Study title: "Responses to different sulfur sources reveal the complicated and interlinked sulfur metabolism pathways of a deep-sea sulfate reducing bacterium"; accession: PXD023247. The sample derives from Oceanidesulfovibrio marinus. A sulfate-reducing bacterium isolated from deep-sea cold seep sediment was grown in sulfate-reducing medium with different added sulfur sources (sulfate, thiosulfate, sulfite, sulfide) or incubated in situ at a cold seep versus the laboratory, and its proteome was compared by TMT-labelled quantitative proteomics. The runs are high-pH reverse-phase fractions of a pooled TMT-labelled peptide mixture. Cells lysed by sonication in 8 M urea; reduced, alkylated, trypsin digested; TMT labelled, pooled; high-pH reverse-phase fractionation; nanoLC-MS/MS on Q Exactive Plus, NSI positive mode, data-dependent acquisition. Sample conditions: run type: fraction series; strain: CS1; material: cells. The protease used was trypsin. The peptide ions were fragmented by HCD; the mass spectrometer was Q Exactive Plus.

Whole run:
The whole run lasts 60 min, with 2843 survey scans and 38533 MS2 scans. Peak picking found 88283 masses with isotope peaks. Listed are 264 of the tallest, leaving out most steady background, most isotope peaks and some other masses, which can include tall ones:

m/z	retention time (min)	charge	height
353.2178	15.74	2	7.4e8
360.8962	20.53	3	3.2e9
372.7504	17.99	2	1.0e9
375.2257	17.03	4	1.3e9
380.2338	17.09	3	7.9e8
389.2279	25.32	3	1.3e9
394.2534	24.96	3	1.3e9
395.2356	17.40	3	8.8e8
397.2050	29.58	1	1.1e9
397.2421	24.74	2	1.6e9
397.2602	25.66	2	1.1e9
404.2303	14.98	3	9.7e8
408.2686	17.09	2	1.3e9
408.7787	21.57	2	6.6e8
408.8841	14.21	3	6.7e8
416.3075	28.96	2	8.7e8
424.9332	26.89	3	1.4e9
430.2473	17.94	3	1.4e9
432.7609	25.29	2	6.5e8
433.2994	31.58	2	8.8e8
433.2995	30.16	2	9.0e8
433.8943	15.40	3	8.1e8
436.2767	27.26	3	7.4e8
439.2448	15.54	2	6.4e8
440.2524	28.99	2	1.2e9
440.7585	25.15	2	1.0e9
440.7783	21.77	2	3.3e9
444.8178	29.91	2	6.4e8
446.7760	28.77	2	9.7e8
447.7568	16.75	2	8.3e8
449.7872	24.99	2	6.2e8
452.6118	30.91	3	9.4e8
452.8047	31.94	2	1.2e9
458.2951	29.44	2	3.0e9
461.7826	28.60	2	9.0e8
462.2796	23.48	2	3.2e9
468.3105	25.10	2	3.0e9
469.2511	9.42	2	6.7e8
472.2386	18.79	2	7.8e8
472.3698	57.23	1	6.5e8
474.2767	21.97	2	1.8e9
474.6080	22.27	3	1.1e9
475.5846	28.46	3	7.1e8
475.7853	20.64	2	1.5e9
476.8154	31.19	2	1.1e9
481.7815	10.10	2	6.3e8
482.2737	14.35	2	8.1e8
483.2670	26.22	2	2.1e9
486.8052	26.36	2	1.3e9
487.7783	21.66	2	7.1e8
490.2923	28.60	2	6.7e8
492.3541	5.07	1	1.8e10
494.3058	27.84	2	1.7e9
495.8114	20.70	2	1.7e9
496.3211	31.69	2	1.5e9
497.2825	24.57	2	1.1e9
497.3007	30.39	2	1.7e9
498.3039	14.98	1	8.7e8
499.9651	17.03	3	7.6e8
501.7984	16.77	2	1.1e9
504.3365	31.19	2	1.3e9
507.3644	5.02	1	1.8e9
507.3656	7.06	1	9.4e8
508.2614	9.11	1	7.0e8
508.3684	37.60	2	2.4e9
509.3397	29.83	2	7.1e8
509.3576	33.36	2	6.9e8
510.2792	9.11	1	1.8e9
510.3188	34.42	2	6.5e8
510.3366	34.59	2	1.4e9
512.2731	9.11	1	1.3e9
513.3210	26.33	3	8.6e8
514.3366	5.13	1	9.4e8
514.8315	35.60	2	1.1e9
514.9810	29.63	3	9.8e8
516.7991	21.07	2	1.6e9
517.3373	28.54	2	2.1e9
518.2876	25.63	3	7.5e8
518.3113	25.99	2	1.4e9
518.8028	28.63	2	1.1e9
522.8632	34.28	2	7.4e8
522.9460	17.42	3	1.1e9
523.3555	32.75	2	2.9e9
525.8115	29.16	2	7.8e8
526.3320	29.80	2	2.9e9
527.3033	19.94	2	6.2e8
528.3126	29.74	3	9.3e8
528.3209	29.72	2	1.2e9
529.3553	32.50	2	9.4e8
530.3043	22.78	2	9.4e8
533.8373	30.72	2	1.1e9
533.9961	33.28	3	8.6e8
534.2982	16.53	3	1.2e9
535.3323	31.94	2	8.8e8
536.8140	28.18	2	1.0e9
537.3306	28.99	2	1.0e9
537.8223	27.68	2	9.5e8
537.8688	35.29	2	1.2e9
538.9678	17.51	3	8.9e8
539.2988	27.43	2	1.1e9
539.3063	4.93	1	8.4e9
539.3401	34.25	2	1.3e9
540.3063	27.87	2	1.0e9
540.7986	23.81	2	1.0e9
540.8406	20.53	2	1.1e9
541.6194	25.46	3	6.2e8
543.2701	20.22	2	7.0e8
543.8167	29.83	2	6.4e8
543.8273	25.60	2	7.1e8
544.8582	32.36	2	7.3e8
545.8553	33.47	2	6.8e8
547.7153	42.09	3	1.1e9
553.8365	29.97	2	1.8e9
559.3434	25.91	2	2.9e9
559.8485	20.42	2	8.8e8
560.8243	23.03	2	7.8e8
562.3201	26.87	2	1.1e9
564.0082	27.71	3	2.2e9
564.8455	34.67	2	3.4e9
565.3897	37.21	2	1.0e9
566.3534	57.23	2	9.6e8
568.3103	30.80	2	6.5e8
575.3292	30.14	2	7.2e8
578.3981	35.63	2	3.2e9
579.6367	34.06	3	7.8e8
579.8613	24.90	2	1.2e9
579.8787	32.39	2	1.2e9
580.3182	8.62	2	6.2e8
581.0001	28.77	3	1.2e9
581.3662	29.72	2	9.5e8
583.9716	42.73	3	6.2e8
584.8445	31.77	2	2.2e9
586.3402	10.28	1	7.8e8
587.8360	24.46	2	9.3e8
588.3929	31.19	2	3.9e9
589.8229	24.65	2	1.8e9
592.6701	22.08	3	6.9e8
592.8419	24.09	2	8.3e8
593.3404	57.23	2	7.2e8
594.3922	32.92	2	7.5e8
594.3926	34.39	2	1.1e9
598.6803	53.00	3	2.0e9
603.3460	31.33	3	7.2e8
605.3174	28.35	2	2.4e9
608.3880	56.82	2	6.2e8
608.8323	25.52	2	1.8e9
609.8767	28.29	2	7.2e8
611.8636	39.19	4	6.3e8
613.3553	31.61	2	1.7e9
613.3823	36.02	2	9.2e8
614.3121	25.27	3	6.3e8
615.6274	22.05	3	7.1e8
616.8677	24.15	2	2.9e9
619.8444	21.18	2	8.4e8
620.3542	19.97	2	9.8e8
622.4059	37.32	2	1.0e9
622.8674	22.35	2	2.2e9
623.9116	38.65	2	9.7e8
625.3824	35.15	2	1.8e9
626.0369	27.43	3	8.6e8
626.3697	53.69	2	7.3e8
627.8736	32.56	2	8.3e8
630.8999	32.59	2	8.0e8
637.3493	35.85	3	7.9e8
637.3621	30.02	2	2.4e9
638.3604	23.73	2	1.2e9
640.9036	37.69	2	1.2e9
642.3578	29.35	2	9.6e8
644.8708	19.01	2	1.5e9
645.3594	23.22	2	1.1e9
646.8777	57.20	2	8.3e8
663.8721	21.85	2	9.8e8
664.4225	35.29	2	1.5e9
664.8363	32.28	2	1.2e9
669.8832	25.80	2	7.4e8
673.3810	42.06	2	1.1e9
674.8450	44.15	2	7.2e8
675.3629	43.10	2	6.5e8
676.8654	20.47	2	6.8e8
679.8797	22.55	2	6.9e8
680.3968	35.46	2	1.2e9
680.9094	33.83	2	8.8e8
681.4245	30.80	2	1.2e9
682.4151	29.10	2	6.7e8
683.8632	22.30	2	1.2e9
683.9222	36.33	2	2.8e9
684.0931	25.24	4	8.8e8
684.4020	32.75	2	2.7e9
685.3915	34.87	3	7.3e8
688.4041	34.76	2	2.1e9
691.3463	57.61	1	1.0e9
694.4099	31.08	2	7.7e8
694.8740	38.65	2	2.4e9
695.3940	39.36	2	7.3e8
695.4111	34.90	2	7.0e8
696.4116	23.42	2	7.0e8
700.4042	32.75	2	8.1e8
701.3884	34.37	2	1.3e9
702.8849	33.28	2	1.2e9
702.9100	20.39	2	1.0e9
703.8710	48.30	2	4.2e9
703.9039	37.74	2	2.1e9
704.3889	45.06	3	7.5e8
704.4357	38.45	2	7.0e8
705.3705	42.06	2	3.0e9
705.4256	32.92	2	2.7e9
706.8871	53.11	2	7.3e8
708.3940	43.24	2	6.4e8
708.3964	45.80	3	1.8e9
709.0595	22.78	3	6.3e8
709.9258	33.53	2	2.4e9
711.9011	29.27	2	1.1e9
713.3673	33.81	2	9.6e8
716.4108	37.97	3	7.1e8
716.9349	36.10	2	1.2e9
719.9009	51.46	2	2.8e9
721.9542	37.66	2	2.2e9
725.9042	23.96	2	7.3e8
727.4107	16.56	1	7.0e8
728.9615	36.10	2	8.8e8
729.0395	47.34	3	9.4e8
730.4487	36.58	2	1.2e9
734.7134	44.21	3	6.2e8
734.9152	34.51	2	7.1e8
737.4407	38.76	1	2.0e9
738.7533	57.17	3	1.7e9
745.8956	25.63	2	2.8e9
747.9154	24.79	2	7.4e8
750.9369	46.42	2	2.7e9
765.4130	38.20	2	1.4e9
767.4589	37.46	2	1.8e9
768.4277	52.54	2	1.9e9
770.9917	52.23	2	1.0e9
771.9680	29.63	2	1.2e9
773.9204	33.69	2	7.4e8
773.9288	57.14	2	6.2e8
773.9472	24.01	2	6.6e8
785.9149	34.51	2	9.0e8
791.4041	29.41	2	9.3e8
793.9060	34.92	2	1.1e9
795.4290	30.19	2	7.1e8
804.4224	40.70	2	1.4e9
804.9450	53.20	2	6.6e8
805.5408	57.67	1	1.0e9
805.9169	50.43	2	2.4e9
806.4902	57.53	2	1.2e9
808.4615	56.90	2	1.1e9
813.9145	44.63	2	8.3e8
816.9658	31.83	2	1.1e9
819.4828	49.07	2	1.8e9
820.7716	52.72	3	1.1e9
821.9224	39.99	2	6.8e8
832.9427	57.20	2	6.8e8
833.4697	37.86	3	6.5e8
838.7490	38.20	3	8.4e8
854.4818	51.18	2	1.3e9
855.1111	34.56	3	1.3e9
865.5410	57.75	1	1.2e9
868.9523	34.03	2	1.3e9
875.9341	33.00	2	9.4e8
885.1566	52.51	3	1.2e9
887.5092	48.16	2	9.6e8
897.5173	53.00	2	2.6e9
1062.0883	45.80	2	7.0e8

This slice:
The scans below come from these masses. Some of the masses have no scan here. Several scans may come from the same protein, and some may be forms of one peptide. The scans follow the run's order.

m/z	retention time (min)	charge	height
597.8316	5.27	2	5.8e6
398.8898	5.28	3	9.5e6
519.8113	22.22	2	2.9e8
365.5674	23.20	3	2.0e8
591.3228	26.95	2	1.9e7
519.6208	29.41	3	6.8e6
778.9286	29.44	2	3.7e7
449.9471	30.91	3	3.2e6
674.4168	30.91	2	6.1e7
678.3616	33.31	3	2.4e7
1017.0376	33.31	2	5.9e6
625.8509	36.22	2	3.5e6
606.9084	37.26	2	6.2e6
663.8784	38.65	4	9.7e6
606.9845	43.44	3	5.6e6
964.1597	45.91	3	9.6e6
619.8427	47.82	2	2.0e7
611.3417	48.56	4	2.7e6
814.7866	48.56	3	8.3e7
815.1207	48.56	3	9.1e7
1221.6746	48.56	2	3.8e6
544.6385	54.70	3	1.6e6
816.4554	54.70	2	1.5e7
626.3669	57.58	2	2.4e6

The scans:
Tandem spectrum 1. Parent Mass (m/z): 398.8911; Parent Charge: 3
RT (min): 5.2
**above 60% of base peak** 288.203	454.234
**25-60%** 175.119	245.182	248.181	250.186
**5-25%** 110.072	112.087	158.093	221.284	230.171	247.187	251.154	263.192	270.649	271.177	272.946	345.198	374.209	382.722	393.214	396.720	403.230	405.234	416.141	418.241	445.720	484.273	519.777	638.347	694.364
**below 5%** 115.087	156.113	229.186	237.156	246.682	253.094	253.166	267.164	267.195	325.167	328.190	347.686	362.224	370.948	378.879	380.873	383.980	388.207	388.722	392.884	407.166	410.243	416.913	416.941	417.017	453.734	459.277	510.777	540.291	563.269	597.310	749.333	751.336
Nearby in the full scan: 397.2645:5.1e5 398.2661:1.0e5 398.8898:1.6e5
Explained peaks: {"y1 +R": 175.119, "y2 +L": 288.203, "y3 +D": 403.230, "y4 +H": 540.291, "y4^2": 270.649, "y5 +G": 597.310, "y6 +P": 694.364, "y6^2": 347.686, "b1 +(+229.16)-D": 345.198, "b2^2 +R": 251.154, "b4^2 +PG": 328.190, "b5^2 +H": 396.720, "b6^2 +D": 454.234, "b7^2 +L": 510.777, "y1-NH3": 158.093, "y2-NH3": 271.177, "b2-NH3": 484.273, "b4-NH3": 638.347, "b5-NH3^2": 388.207, "b6-NH3^2": 445.720, "parent-H2O^3": 392.884, "parent-NH3^3": 393.214, "int. HD": 253.094, "int. PGHD": 407.166, "imm. H": 110.072, "imm. R-NH3": 112.087, "tag ion": 230.171}
What it could be:
1. (+229.16)-DRPGHDLR - 0.99
From: dTDP-glucose 4,6-dehydratase (rfbB, A0ABX6NBG7)

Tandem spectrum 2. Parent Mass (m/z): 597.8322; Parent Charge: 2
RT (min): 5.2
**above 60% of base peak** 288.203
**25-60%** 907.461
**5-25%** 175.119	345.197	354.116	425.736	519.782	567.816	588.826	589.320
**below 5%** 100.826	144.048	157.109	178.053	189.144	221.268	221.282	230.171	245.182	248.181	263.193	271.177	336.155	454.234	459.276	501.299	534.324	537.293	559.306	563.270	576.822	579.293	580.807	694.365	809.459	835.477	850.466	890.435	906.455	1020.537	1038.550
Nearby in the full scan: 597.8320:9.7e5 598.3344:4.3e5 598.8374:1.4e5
Same neutral mass as scan 1, in a different charge state and at about the same time. Shared peaks include scan 1's b1, b6^2, y1, y2 and y6.
Explained peaks: {"y1 +R": 175.119, "y2 +L": 288.203, "y6": 694.365, "y7 +R": 850.466, "y7^2": 425.736, "b1 +(+229.16)-D": 345.197, "b2 +R": 501.299, "b6": 907.461, "b6^2": 454.234, "b7 +L": 1020.537, "y1-H2O": 157.109, "y2-NH3": 271.177, "b6-NH3": 890.435, "parent-H2O^2": 588.826, "parent-NH3^2": 589.320, "tag ion": 230.171}
What it could be:
1. (+229.16)-DRPGHDLR - 0.85
From: dTDP-glucose 4,6-dehydratase (rfbB, A0ABX6NBG7)

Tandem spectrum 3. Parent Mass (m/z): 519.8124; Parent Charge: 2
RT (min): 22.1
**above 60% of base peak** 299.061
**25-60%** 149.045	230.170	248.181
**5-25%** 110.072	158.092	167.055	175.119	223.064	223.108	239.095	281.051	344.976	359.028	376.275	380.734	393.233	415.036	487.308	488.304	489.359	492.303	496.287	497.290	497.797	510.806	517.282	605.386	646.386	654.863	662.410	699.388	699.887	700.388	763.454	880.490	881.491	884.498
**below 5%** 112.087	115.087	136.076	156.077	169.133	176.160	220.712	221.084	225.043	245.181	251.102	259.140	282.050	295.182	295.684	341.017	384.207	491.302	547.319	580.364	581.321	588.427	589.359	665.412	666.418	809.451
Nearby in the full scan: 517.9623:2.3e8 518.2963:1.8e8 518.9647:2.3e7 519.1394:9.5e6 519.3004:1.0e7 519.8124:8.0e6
Explained peaks: {"y1 +R": 175.119, "y5": 547.319, "y6 +V": 646.386, "b1 +(+229.16)-Y": 393.233, "b2 +V": 492.303, "b3 +I": 605.386, "b4 +G": 662.410, "b5 +T": 763.454, "y1-NH3": 158.092, "y2-NH3": 259.140, "parent-H2O^2": 510.806, "imm. R-NH3": 112.087, "imm. Y": 136.076, "tag ion": 230.170}
What it could be:
1. (+229.16)-YVIGTTR - 0.90
From: Imidazole glycerol phosphate synthase subunit HisH (hisH, A0A6P1ZDC4)

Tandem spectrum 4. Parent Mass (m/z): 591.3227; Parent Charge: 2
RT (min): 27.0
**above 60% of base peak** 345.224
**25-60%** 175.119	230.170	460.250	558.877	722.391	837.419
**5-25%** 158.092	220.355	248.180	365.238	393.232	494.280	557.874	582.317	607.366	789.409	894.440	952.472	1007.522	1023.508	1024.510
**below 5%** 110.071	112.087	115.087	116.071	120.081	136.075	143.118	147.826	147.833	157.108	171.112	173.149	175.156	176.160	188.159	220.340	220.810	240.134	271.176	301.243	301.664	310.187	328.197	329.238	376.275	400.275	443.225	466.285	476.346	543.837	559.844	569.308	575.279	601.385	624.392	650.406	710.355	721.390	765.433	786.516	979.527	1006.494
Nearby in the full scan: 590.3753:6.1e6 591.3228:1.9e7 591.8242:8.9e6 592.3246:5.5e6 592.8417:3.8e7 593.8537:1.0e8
Explained peaks: {"y1 +R": 175.119, "y3 +GL": 345.224, "y4 +D": 460.250, "y5 +D": 575.279, "y7 +TI": 789.409, "b1 +(+229.16)-Y": 393.232, "b2 +T": 494.280, "b3 +I": 607.366, "b4 +D": 722.391, "b5 +D": 837.419, "b6 +G": 894.440, "b7 +L": 1007.522, "y1-H2O": 157.108, "y1-NH3": 158.092, "y2-NH3": 271.176, "y3-NH3": 328.197, "y4-NH3": 443.225, "a1": 365.238, "a2": 466.285, "a7": 979.527, "parent-H2O^2": 582.317, "int. GL-CO": 143.118, "int. GL": 171.112, "imm. R-NH3": 112.087, "imm. Y": 136.075, "tag ion": 230.170}
What it could be:
1. (+229.16)-YTIDDGLR - 0.99
From: Glycoside hydrolase family 15 protein (DQK91_05160, A0A6P1ZP94)

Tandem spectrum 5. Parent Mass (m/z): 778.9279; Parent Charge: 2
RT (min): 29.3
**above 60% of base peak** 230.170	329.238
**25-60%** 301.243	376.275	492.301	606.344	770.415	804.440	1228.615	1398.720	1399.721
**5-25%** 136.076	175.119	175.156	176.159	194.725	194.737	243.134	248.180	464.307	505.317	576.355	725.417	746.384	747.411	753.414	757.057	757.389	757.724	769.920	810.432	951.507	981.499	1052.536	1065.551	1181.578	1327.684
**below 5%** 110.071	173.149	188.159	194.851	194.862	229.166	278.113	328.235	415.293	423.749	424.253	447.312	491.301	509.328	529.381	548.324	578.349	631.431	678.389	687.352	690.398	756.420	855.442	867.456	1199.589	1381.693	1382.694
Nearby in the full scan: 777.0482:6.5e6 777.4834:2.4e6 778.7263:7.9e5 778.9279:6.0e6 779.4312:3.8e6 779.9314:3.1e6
Explained peaks: {"y1 +K(+229.16)": 376.275, "y2 +E": 505.317, "y3 +A": 576.355, "y4 +N": 690.398, "y6 +GG": 804.440, "y7 +F": 951.507, "y8 +N": 1065.551, "y9 +Y": 1228.615, "b1 +(+229.16)-V": 329.238, "b2 +Y": 492.301, "b3 +N": 606.344, "b4 +F": 753.414, "b5 +G": 810.432, "b6 +G": 867.456, "b7 +N": 981.499, "b8 +A": 1052.536, "b9 +E": 1181.578, "a1": 301.243, "a2": 464.307, "a3": 578.349, "a4": 725.417, "parent-H2O^2": 769.920, "parent-NH3^2": 770.415, "int. YN": 278.113, "imm. Y": 136.076, "tag ion": 230.170}
What it could be:
1. (+229.16)-VYNFGGNAEK(+229.16) - 0.99
From: dTDP-glucose 4,6-dehydratase (rfbB, A0ABX6NBG7)

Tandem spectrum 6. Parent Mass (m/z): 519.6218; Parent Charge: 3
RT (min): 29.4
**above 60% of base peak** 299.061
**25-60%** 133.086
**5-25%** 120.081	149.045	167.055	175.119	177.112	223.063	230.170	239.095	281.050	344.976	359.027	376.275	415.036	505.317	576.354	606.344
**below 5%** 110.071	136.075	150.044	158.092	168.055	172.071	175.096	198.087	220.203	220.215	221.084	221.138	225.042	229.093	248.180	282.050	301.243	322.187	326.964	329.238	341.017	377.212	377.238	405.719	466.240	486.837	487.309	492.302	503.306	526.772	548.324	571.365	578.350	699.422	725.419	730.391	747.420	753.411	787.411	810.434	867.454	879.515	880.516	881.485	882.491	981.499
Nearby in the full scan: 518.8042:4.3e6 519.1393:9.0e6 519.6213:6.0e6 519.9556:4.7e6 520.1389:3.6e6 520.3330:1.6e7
The same neutral mass as scan 5, at another charge and at about the same time. Shared peaks include that scan's b3, b4, b5, b6, b7, y1, y2 and y3.
Explained peaks: {"y1 +K(+229.16)": 376.275, "y2 +E": 505.317, "y3 +A": 576.354, "y5 +GN": 747.420, "b1 +(+229.16)-V": 329.238, "b2 +Y": 492.302, "b3 +N": 606.344, "b4 +F": 753.411, "b5 +G": 810.434, "b6 +G": 867.454, "b7 +N": 981.499, "y2-H2O": 487.309, "y5-NH3": 730.391, "y6-NH3": 787.411, "a1": 301.243, "a3": 578.350, "a4": 725.419, "int. GGN": 229.093, "imm. F": 120.081, "imm. Y": 136.075, "tag ion": 230.170}
What it could be:
1. (+229.16)-VYNFGGNAEK(+229.16) - 0.99
From: dTDP-glucose 4,6-dehydratase (rfbB, A0ABX6NBG7)

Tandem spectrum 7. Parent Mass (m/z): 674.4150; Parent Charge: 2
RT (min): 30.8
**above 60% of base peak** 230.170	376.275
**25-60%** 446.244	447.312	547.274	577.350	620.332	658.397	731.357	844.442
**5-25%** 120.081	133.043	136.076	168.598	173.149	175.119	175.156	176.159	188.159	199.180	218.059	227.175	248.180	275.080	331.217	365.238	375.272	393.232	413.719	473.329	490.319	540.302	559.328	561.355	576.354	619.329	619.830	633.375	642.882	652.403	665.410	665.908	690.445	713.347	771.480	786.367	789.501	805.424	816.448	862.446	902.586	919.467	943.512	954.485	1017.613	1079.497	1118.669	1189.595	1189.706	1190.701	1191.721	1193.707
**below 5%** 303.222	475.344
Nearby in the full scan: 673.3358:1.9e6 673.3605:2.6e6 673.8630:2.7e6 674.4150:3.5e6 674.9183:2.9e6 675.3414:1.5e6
Explained peaks: {"y1 +K(+229.16)": 376.275, "y2 +N": 490.319, "y3 +S": 577.350, "y5 +VI": 789.501, "y6 +L": 902.586, "y7 +D": 1017.613, "b1 +(+229.16)-T": 331.217, "b2 +D": 446.244, "b3 +L": 559.328, "b4 +V": 658.397, "b5 +I": 771.480, "a1": 303.222, "parent-H2O^2": 665.410, "parent-NH3^2": 665.908, "tag ion": 230.170}
What it could be:
1. (+229.16)-TDLVISNK(+229.16) - 0.99
From: LPP20 lipoprotein (DQK91_11990, A0A6P1ZJK7)

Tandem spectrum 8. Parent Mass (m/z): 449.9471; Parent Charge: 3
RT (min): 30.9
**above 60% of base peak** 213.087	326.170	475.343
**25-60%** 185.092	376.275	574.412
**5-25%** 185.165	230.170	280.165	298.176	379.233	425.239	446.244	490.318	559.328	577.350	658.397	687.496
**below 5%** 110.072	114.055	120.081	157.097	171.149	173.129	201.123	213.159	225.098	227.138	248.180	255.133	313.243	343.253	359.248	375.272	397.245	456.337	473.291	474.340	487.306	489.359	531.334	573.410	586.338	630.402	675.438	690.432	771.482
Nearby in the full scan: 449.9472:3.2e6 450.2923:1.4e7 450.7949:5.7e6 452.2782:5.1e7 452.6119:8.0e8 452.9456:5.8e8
The same neutral mass as scan 7, in a different charge state and at about the same time. The peaks in common include scan 7's b2, b3, b4, b5, y1, y2 and y3.
Explained peaks: {"y1 +K(+229.16)": 376.275, "y2 +N": 490.318, "y3 +S": 577.350, "y4 +I": 690.432, "b2 +(+229.16)-TD": 446.244, "b3 +L": 559.328, "b4 +V": 658.397, "b5 +I": 771.482, "y1-NH3": 359.248, "y2-NH3": 473.291, "a3": 531.334, "a4": 630.402, "tag ion": 230.170}
What it could be:
1. (+229.16)-TDLVISNK(+229.16) - 0.99
From: LPP20 lipoprotein (DQK91_11990, A0A6P1ZJK7)

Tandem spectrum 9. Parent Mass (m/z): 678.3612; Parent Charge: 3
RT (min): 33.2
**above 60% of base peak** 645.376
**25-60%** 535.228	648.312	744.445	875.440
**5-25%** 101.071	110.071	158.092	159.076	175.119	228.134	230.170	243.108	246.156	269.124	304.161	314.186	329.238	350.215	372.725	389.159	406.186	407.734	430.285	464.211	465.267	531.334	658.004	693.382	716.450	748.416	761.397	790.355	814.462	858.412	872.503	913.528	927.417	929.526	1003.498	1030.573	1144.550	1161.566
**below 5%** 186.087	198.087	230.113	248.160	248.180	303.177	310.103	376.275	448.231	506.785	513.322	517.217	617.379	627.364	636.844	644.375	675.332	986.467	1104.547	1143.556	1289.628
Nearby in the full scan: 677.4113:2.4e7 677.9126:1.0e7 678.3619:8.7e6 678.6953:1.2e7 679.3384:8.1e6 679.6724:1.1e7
Explained peaks: {"y1 +R": 175.119, "y2 +A": 246.156, "y3 +C(+57.02)": 406.186, "y4 +E": 535.228, "y5 +L": 648.312, "y6 +L": 761.397, "y7 +N": 875.440, "y8 +Q": 1003.498, "y9 +T": 1104.547, "y10 +G": 1161.566, "y11 +Q": 1289.628, "b1 +(+229.16)-V": 329.238, "b2 +T": 430.285, "b3 +T": 531.334, "b4 +N": 645.376, "b5 +V": 744.445, "b6 +Q": 872.503, "b7 +G": 929.526, "b8 +T": 1030.573, "y1-NH3": 158.092, "y3-NH3": 389.159, "y4-H2O": 517.217, "y7-NH3": 858.412, "y8-NH3": 986.467, "y10-H2O": 1143.556, "y10-NH3": 1144.550, "b3-H2O": 513.322, "b4-H2O": 627.364, "a4": 617.379, "a5": 716.450, "int. GT": 159.076, "int. QG": 186.087, "int. VQ": 228.134, "int. TQ": 230.113, "int. QN": 243.108, "imm. Q": 101.071, "tag ion": 230.170}
What it could be:
1. (+229.16)-VTTNVQGTQNLLEC(+57.02)AR - 0.99
From: dTDP-glucose 4,6-dehydratase (rfbB, A0ABX6NBG7)

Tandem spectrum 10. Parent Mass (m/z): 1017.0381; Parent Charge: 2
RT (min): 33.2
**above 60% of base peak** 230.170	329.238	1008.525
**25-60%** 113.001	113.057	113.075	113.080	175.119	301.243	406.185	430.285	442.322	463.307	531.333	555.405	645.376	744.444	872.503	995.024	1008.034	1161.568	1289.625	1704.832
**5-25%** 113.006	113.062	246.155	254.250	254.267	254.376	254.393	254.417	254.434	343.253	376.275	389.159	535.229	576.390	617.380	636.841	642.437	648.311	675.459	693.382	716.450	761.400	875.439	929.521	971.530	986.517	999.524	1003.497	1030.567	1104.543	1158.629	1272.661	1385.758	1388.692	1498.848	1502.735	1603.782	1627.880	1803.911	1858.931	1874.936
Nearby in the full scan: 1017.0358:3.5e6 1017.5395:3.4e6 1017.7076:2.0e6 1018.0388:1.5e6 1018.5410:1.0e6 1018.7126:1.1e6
Same neutral mass as scan 9, in a different charge state and at about the same time. The peaks in common include scan 9's y4, y5, y6, y7, y8, y9, y10 and y11.
Explained peaks: {"y1 +R": 175.119, "y2 +A": 246.155, "y3 +C(+57.02)": 406.185, "y4 +E": 535.229, "y5 +L": 648.311, "y6 +L": 761.400, "y7 +N": 875.439, "y8 +Q": 1003.497, "y9 +T": 1104.543, "y10 +G": 1161.568, "y11 +Q": 1289.625, "y12 +V": 1388.692, "y13 +N": 1502.735, "y14 +T": 1603.782, "y15 +T": 1704.832, "b1 +(+229.16)-V": 329.238, "b2 +T": 430.285, "b3 +T": 531.333, "b4 +N": 645.376, "b5 +V": 744.444, "b6 +Q": 872.503, "b7 +G": 929.521, "b8 +T": 1030.567, "b9 +Q": 1158.629, "b10 +N": 1272.661, "b11 +L": 1385.758, "b12 +L": 1498.848, "b13 +E": 1627.880, "y3-NH3": 389.159, "a1": 301.243, "a4": 617.380, "a5": 716.450, "parent-H2O^2": 1008.034, "parent-NH3^2": 1008.525, "tag ion": 230.170}
What it could be:
1. (+229.16)-VTTNVQGTQNLLEC(+57.02)AR - 0.99
From: dTDP-glucose 4,6-dehydratase (rfbB, A0ABX6NBG7)

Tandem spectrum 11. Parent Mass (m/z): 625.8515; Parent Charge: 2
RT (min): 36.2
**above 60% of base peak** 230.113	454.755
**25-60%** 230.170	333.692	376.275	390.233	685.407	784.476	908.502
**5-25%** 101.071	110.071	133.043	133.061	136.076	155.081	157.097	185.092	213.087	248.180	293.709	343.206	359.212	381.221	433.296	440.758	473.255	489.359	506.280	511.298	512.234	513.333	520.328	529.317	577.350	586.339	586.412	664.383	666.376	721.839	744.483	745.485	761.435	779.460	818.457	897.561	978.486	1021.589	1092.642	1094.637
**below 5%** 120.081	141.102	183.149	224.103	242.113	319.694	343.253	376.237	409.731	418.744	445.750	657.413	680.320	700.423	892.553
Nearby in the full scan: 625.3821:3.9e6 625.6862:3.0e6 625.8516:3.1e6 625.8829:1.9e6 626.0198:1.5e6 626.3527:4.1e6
Explained peaks: {"y1 +N": 133.061, "y2 +P": 230.113, "b3 +(+229.16)-ALD": 529.317, "b4 +H": 666.376, "b4^2": 333.692, "b5 +L": 779.460, "b5^2": 390.233, "b6 +E": 908.502, "b6^2": 454.755, "b7 +I": 1021.589, "b7^2": 511.298, "y2-NH3": 213.087, "b6-H2O^2": 445.750, "imm. H": 110.071, "tag ion": 230.170}
What it could be:
1. (+229.16)-ALDHLEIPN - 0.98
From: Imidazole glycerol phosphate synthase subunit HisH (hisH, A0A6P1ZDC4)

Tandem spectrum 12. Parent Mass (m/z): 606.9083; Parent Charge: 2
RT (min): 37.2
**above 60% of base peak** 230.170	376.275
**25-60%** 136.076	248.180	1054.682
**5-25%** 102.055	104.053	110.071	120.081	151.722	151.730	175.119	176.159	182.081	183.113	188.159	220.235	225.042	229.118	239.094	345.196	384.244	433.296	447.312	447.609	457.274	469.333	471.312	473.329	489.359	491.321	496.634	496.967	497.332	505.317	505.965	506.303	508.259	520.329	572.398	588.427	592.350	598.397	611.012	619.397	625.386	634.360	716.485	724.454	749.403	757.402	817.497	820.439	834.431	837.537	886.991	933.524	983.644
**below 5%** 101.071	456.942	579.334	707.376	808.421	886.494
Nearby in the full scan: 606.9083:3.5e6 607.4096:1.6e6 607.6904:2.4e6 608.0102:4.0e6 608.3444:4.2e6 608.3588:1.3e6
Explained peaks: {"y1 +K(+229.16)": 376.275, "y2 +L": 489.359, "y3 +V": 588.427, "y4 +Q": 716.485, "b2 +(+229.16)-PG": 384.244, "b3 +L": 497.332, "b4 +Q": 625.386, "b5 +V": 724.454, "b6 +L": 837.537, "a3": 469.333, "parent-NH3^2": 598.397, "imm. Q": 101.071, "tag ion": 230.170}
What it could be:
1. (+229.16)-PGLQVLK(+229.16) - 0.95
From: Imidazole glycerol phosphate synthase subunit HisH (hisH, A0A6P1ZDC4)

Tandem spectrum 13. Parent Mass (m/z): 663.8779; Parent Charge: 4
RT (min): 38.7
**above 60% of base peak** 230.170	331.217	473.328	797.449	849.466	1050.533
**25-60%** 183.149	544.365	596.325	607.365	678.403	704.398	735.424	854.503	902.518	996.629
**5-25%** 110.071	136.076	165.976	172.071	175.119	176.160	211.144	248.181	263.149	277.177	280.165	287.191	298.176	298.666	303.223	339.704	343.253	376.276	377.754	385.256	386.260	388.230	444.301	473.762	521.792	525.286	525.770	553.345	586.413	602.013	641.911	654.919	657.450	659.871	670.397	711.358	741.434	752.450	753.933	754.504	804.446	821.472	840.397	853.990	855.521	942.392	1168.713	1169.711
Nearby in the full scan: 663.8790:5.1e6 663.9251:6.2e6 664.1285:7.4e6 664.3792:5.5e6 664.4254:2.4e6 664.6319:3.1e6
Explained peaks: {"y1 +R": 175.119, "y4 +GGV": 388.230, "y5 +H": 525.286, "y5^2": 263.149, "y6 +A": 596.325, "y6^2": 298.666, "y7 +D": 711.358, "y8 +E": 840.397, "y10 +PL": 1050.533, "y10^2": 525.770, "y11^2 +K(+229.16)": 704.398, "y12^2 +V": 753.933, "y13^2 +S": 797.449, "y14^2 +L": 853.990, "y15^2 +P": 902.518, "y15^3": 602.013, "b1 +(+229.16)-L": 343.253, "b2 +T": 444.301, "b3 +Y": 607.365, "b4 +A": 678.403, "b5 +G": 735.424, "b6 +N": 849.466, "a6": 821.472, "int. GN": 172.071, "int. PL-CO": 183.149, "int. PL": 211.144, "int. PLS-H2O": 280.165, "int. PLS": 298.176, "int. SVK(+229.16)": 544.365, "int. PLSVK(+229.16)": 754.504, "imm. H": 110.071, "imm. Y": 136.076, "tag ion": 230.170}
What it could be:
1. (+229.16)-LTYAGNPLSVK(+229.16)PLEDAHGGVR - 0.99
From: dTDP-glucose 4,6-dehydratase (rfbB, A0ABX6NBG7)
Apparently also in the isolation window: (+229.16)-TPELALPK(+229.16) [z=2] - y1 376.276, y2 473.328, y3 586.413, y4 657.450, b4 670.397, b5 741.434, y7 996.629

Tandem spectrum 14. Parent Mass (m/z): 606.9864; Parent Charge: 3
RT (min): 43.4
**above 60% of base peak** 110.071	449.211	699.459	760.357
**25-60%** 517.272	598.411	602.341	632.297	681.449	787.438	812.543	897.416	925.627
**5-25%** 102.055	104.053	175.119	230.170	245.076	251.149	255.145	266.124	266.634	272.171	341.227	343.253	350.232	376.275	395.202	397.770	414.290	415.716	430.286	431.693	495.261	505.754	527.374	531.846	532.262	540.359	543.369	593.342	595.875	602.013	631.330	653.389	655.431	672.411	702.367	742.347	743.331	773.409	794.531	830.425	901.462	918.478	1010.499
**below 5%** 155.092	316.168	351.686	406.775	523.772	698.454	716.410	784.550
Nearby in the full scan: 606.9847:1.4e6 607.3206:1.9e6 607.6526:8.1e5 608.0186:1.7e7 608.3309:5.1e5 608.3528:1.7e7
Explained peaks: {"y1 +R": 175.119, "y3 +GY": 395.202, "y4 +H": 532.262, "y4^2": 266.634, "y5 +V": 631.330, "y5^2": 316.168, "y6 +A": 702.367, "y6^2": 351.686, "y7 +A": 773.409, "y8 +G": 830.425, "y8^2": 415.716, "y9 +A": 901.462, "b2 +(+229.16)-SL": 430.286, "b3 +L": 543.369, "b4 +E": 672.411, "b5 +D": 787.438, "b6 +M": 918.478, "imm. E": 102.055, "imm. M": 104.053, "imm. H": 110.071, "tag ion": 230.170}
What it could be:
1. (+229.16)-SLLEDMAGAAVHGYR - 0.99
From: DUF3473 domain-containing protein (DQK91_12425, A0A6P1ZJR9)

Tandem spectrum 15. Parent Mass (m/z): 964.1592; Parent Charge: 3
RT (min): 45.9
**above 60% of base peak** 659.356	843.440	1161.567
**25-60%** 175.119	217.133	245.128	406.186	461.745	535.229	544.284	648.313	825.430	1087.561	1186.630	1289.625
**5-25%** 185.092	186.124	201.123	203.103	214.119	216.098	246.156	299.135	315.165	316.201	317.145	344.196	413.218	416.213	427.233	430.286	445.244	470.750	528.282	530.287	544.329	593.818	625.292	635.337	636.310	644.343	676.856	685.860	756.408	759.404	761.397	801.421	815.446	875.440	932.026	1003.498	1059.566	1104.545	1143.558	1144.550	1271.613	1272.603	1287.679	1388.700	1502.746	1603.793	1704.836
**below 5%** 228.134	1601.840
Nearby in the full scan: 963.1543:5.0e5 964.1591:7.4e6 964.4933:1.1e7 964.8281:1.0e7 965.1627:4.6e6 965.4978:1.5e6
Compared with scan 9, this peptide measures about 857.39 Da heavier. The peaks in common include scan 9's y4, y5, y6, y7, y8, y9, y10 and y11. Moved by the same mass: scan 9's b1 to 1186.630 (b9 here), b2 to 1287.679 (b10 here), b5 to 1601.840 (b13 here).
Explained peaks: {"y1 +R": 175.119, "y2 +A": 246.156, "y3 +C(+57.02)": 406.186, "y4 +E": 535.229, "y5 +L": 648.313, "y6 +L": 761.397, "y7 +N": 875.440, "y8 +Q": 1003.498, "y9 +T": 1104.545, "y10 +G": 1161.567, "y11 +Q": 1289.625, "y14 +TNV": 1603.793, "y15 +T": 1704.836, "b2 +(+229.16)-SI": 430.286, "b3 +N": 544.329, "b4 +D": 659.356, "b5 +P": 756.408, "b6 +S": 843.440, "b8 +PF": 1087.561, "b9 +V": 1186.630, "b10 +T": 1287.679, "b13 +TNV": 1601.840, "y10-H2O": 1143.558, "y10-NH3": 1144.550, "y11-H2O": 1271.613, "y11-NH3": 1272.603, "y11-H2O^2": 636.310, "b6-H2O": 825.430, "a6": 815.446, "a8": 1059.566, "int. PS": 185.092, "int. NV-CO": 186.124, "int. VT": 201.123, "int. TT": 203.103, "int. NV": 214.119, "int. TN": 216.098, "int. PF-CO": 217.133, "int. IN": 228.134, "int. PF": 245.128, "int. TTN-H2O": 299.135, "int. TNV": 315.165, "int. TTN": 317.145, "int. PFV": 344.196, "int. VTTN": 416.213, "int. PFVT": 445.244, "int. PSPFV": 528.282}
What it could be:
1. (+229.16)-SINDPSPFVTTNVQGTQNLLEC(+57.02)AR - 0.99
From: dTDP-glucose 4,6-dehydratase (rfbB, A0ABX6NBG7)

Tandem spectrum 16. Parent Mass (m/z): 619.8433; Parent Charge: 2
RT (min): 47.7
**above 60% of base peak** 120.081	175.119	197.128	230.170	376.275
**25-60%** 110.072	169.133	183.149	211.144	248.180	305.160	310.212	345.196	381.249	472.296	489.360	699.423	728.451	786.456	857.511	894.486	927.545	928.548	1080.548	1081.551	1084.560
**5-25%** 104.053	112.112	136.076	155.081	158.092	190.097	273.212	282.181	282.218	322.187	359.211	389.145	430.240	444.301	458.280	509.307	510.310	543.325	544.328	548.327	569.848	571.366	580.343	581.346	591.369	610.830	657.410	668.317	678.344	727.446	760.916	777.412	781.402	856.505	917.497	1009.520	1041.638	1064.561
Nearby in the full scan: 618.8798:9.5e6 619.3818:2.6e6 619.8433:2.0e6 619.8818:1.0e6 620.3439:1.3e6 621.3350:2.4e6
Explained peaks: {"y1 +R": 175.119, "y2 +F": 322.187, "y5 +QSM": 668.317, "y6 +L": 781.402, "y7 +I": 894.486, "b1 +(+229.16)-D": 345.196, "b2 +I": 458.280, "b3 +L": 571.366, "b4 +Q": 699.423, "b5 +S": 786.456, "b6 +M": 917.497, "b7 +F": 1064.561, "y1-NH3": 158.092, "y2-NH3": 305.160, "imm. M": 104.053, "imm. F": 120.081, "tag ion": 230.170}
What it could be:
1. (+229.16)-DILQSMFR - 0.99
From: Uncharacterized protein (DQK91_16265, A0A6P1ZH86)

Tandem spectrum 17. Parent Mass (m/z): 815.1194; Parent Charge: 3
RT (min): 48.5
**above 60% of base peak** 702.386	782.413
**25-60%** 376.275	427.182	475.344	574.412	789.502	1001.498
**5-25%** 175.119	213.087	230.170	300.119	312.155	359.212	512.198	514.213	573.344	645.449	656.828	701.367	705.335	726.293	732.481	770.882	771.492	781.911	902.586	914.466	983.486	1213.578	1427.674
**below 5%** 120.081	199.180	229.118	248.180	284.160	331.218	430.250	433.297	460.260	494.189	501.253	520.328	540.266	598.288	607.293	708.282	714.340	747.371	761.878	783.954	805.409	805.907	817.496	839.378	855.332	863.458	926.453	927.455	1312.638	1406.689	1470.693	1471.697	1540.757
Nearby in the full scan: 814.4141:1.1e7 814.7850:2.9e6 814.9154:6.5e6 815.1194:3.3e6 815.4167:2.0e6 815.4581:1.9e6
Explained peaks: {"y1 +K(+229.16)": 376.275, "y2 +V": 475.344, "y3 +V": 574.412, "y4 +A": 645.449, "y5 +S": 732.481, "y6 +G": 789.502, "y7 +I": 902.586, "b1 +(+229.16)-E": 359.212, "b2 +T": 460.260, "b3 +I": 573.344, "b4 +E": 702.386, "b6 +PD": 914.466, "b7 +S": 1001.498, "b9 +PD": 1213.578, "b10 +V": 1312.638, "b11 +D": 1427.674, "b12 +L": 1540.757, "y6-H2O": 771.492, "b7-H2O": 983.486, "a1": 331.218, "int. PD": 213.087, "int. DL": 229.118, "int. PDS": 300.119, "int. PDV": 312.155, "int. PDVD": 427.182, "int. PDSPD": 512.198, "int. PDVDL": 540.266, "tag ion": 230.170}
What it could be:
1. (+229.16)-ETIEPDSPDVDLIGSAVVK(+229.16) via the M+1 peak - 0.99
From: Membrane protein insertase YidC (yidC, A0A6P1ZLU5)

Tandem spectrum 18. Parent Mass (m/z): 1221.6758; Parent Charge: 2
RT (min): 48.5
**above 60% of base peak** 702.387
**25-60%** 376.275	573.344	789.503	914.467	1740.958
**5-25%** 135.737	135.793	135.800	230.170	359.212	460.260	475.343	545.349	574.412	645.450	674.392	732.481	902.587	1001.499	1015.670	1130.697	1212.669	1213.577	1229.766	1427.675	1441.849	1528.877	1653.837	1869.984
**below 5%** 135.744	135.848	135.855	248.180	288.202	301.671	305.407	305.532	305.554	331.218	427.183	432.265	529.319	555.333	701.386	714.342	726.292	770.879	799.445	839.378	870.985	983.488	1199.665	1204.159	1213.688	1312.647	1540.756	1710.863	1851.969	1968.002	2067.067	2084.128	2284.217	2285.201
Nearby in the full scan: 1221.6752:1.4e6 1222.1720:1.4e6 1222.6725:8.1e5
Explained peaks: {"y1 +K(+229.16)": 376.275, "y2 +V": 475.343, "y3 +V": 574.412, "y4 +A": 645.450, "y5 +S": 732.481, "y6 +G": 789.503, "y7 +I": 902.587, "y8 +L": 1015.670, "y9 +D": 1130.697, "y10 +V": 1229.766, "y12 +PD": 1441.849, "y13 +S": 1528.877, "y15 +PD": 1740.958, "y15^2": 870.985, "y16 +E": 1869.984, "y18 +TI": 2084.128, "b1 +(+229.16)-E": 359.212, "b2 +T": 460.260, "b3 +I": 573.344, "b4 +E": 702.387, "b5 +P": 799.445, "b6 +D": 914.467, "b7 +S": 1001.499, "b9 +PD": 1213.577, "b10 +V": 1312.647, "b11 +D": 1427.675, "b12 +L": 1540.756, "b13 +I": 1653.837, "b14 +G": 1710.863, "b17 +SAV": 1968.002, "b18 +V": 2067.067, "b3-H2O": 555.333, "b7-H2O": 983.488, "a1": 331.218, "a2": 432.265, "a3": 545.349, "a4": 674.392, "parent-H2O^2": 1212.669, "int. PDVD": 427.183, "tag ion": 230.170}
What it could be:
1. (+229.16)-ETIEPDSPDVDLIGSAVVK(+229.16) - 0.99
From: Membrane protein insertase YidC (yidC, A0A6P1ZLU5)

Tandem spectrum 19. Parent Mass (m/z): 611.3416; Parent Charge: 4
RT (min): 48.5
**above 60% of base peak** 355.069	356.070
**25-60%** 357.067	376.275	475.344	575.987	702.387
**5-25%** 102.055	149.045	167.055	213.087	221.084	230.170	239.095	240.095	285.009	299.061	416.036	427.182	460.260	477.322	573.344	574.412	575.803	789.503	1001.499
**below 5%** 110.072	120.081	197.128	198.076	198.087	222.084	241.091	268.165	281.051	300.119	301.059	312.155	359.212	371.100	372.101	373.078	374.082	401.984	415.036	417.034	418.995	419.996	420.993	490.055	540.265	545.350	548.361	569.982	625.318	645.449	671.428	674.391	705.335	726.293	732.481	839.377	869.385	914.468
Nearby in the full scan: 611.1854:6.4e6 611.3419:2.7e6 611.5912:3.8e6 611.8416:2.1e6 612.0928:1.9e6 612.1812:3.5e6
Same neutral mass as scan 18, at another charge and at about the same time. Shared peaks include scan 18's b6, b7, y1, y2, y3, y4, y5 and y6.
Explained peaks: {"y1 +K(+229.16)": 376.275, "y2 +V": 475.344, "y3 +V": 574.412, "y4 +A": 645.449, "y5 +S": 732.481, "y6 +G": 789.503, "b1 +(+229.16)-E": 359.212, "b2 +T": 460.260, "b3 +I": 573.344, "b4 +E": 702.387, "b6 +PD": 914.468, "b7 +S": 1001.499, "a3": 545.350, "a4": 674.391, "int. PDS": 300.119, "int. PDV": 312.155, "int. PDVD": 427.182, "int. PDVDL": 540.265, "imm. E": 102.055, "tag ion": 230.170}
What it could be:
1. (+229.16)-ETIEPDSPDVDLIGSAVVK(+229.16) - 0.99
From: Membrane protein insertase YidC (yidC, A0A6P1ZLU5)

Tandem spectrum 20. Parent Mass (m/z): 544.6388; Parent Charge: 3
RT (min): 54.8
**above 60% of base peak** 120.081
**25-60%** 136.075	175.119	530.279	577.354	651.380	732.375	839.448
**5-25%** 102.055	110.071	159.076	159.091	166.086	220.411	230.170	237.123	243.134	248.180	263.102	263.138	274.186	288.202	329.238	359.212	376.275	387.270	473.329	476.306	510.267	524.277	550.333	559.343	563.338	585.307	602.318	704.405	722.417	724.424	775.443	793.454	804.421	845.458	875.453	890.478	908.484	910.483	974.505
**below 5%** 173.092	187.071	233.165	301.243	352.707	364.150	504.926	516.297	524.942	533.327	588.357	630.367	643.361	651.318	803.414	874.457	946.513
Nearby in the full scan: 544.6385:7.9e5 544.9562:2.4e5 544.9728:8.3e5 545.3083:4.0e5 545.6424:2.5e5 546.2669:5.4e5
Explained peaks: {"y1 +R": 175.119, "y2 +V": 274.186, "y3 +L": 387.270, "y4 +Y": 550.333, "y5 +T": 651.380, "y6 +A": 722.417, "y7 +A": 793.454, "y8 +D": 908.484, "b1 +(+229.16)-V": 329.238, "b2 +F": 476.306, "b3 +T": 577.354, "b4 +F": 724.424, "b5 +D": 839.448, "b6 +A": 910.483, "y6-H2O": 704.405, "y6-H2O^2": 352.707, "y7-H2O": 775.443, "y8-H2O": 890.478, "b3-H2O": 559.343, "a1": 301.243, "int. DA-CO": 159.076, "int. AT": 173.092, "int. DA": 187.071, "int. FD": 263.102, "int. TFD": 364.150, "imm. F": 120.081, "imm. Y": 136.075, "tag ion": 230.170}
What it could be:
1. (+229.16)-VFTFDAATYLVR - 0.99
From: Membrane protein insertase YidC (yidC, A0A6P1ZLU5)

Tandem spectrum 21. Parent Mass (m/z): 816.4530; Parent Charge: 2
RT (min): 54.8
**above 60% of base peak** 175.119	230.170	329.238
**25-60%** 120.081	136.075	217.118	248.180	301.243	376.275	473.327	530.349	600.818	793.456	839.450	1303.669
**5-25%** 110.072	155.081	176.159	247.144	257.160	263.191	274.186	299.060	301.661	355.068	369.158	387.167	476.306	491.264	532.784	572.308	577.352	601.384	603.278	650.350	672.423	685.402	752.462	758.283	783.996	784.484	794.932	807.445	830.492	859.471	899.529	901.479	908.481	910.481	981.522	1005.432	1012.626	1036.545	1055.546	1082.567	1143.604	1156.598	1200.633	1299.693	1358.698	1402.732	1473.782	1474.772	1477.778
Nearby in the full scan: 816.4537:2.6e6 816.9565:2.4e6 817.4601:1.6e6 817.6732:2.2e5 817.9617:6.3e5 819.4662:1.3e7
Same neutral mass as scan 20, in a different charge state and at about the same time. The peaks in common include that scan's b2, b3, b5, b6, y1, y2, y7 and y8.
Explained peaks: {"y1 +R": 175.119, "y2 +V": 274.186, "y7": 793.456, "y8 +D": 908.481, "y9 +F": 1055.546, "y10 +T": 1156.598, "y11 +F": 1303.669, "b1 +(+229.16)-V": 329.238, "b2 +F": 476.306, "b3 +T": 577.352, "b5 +FD": 839.450, "b6 +A": 910.481, "b7 +A": 981.522, "b8 +T": 1082.567, "y2-NH3": 257.160, "a1": 301.243, "parent-H2O^2": 807.445, "imm. F": 120.081, "imm. Y": 136.075, "tag ion": 230.170}
What it could be:
1. (+229.16)-VFTFDAATYLVR - 0.99
From: Membrane protein insertase YidC (yidC, A0A6P1ZLU5)
Apparently also in the isolation window: (+229.16)-TGPSLTDLEGVFVAGTAAGPK(+229.16) [z=3] - y1 376.275, y2 473.327, y3 530.349, y4 601.384, y5 672.423, b5 685.402, y7 830.492, b7 901.479, b9 1143.604, b10 1200.633, b11 1299.693

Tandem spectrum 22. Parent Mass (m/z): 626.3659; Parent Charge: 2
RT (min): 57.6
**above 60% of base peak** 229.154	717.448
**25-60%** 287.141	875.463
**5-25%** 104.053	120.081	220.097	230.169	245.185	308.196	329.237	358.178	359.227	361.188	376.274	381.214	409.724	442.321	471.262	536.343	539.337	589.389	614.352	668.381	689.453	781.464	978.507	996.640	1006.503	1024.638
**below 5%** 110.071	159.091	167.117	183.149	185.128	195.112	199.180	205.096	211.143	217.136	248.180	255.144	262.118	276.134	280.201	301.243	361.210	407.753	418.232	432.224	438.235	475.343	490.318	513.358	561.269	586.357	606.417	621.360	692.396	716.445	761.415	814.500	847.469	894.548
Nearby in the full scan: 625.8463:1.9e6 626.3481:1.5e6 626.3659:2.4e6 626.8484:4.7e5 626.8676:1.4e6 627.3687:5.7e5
Explained peaks: {"y1 +K(+229.16)": 376.274, "y2 +Y": 539.337, "y3 +E": 668.381, "y4 +L": 781.464, "y5 +I": 894.548, "b2 +(+42.01)-ML": 287.141, "b3 +A": 358.178, "b4 +I": 471.262, "imm. M": 104.053, "tag ion": 230.169}
What it could be:
1. (+42.01)-MLAILEYK(+229.16) - 0.99
From: Imidazole glycerol phosphate synthase subunit HisH (hisH, A0A6P1ZDC4)

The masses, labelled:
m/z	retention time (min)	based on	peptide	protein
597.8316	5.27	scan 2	(+229.16)-DRPGHDLR	rfbB
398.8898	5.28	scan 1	(+229.16)-DRPGHDLR	rfbB
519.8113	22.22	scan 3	(+229.16)-YVIGTTR	hisH
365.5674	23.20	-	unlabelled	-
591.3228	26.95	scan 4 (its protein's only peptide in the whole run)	(+229.16)-YTIDDGLR	Glycoside hydrolase family 15 protein (A0A6P1ZP94) (rests on one peptide)
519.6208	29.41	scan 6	(+229.16)-VYNFGGNAEK(+229.16)	rfbB
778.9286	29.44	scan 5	(+229.16)-VYNFGGNAEK(+229.16)	rfbB
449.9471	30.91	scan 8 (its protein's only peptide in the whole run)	(+229.16)-TDLVISNK(+229.16)	LPP20 lipoprotein (A0A6P1ZJK7) (rests on one peptide)
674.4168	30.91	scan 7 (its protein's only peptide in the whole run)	(+229.16)-TDLVISNK(+229.16)	LPP20 lipoprotein (A0A6P1ZJK7) (rests on one peptide)
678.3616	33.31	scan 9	(+229.16)-VTTNVQGTQNLLEC(+57.02)AR	rfbB
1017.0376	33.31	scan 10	(+229.16)-VTTNVQGTQNLLEC(+57.02)AR	rfbB
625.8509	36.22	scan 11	(+229.16)-ALDHLEIPN	hisH
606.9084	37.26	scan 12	(+229.16)-PGLQVLK(+229.16)	hisH
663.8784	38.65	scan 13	(+229.16)-LTYAGNPLSVK(+229.16)PLEDAHGGVR	rfbB
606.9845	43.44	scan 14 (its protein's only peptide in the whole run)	(+229.16)-SLLEDMAGAAVHGYR	DUF3473 domain-containing protein (A0A6P1ZJR9) (rests on one peptide)
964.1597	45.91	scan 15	(+229.16)-SINDPSPFVTTNVQGTQNLLEC(+57.02)AR	rfbB
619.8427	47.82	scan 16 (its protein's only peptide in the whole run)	(+229.16)-DILQSMFR	Uncharacterized protein (A0A6P1ZH86) (rests on one peptide)
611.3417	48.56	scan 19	(+229.16)-ETIEPDSPDVDLIGSAVVK(+229.16)	yidC
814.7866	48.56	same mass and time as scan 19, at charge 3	(+229.16)-ETIEPDSPDVDLIGSAVVK(+229.16)	yidC
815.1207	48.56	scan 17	(+229.16)-ETIEPDSPDVDLIGSAVVK(+229.16) via the M+1 peak	yidC
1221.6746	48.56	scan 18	(+229.16)-ETIEPDSPDVDLIGSAVVK(+229.16)	yidC
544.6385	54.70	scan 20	(+229.16)-VFTFDAATYLVR	yidC
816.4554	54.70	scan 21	(+229.16)-VFTFDAATYLVR	yidC
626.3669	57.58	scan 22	(+42.01)-MLAILEYK(+229.16)	hisH

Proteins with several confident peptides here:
- Scans 1, 2, 5, 6, 9, 10, 13 and 15: 5 peptides of dTDP-glucose 4,6-dehydratase (rfbB, A0ABX6NBG7). These scans cover residues 35-55, 93-116, 241-250 and 275-282 of its 340 residues.
- Scans 3, 11, 12 and 22: 4 peptides of Imidazole glycerol phosphate synthase subunit HisH (hisH, A0A6P1ZDC4). These scans cover residues 1-8, 18-26, 161-167 and 194-200 of its 213 residues.
- Scans 17, 18, 19, 20 and 21: 2 peptides of Membrane protein insertase YidC (yidC, A0A6P1ZLU5). These scans cover residues 103-121 and 177-188 of its 549 residues.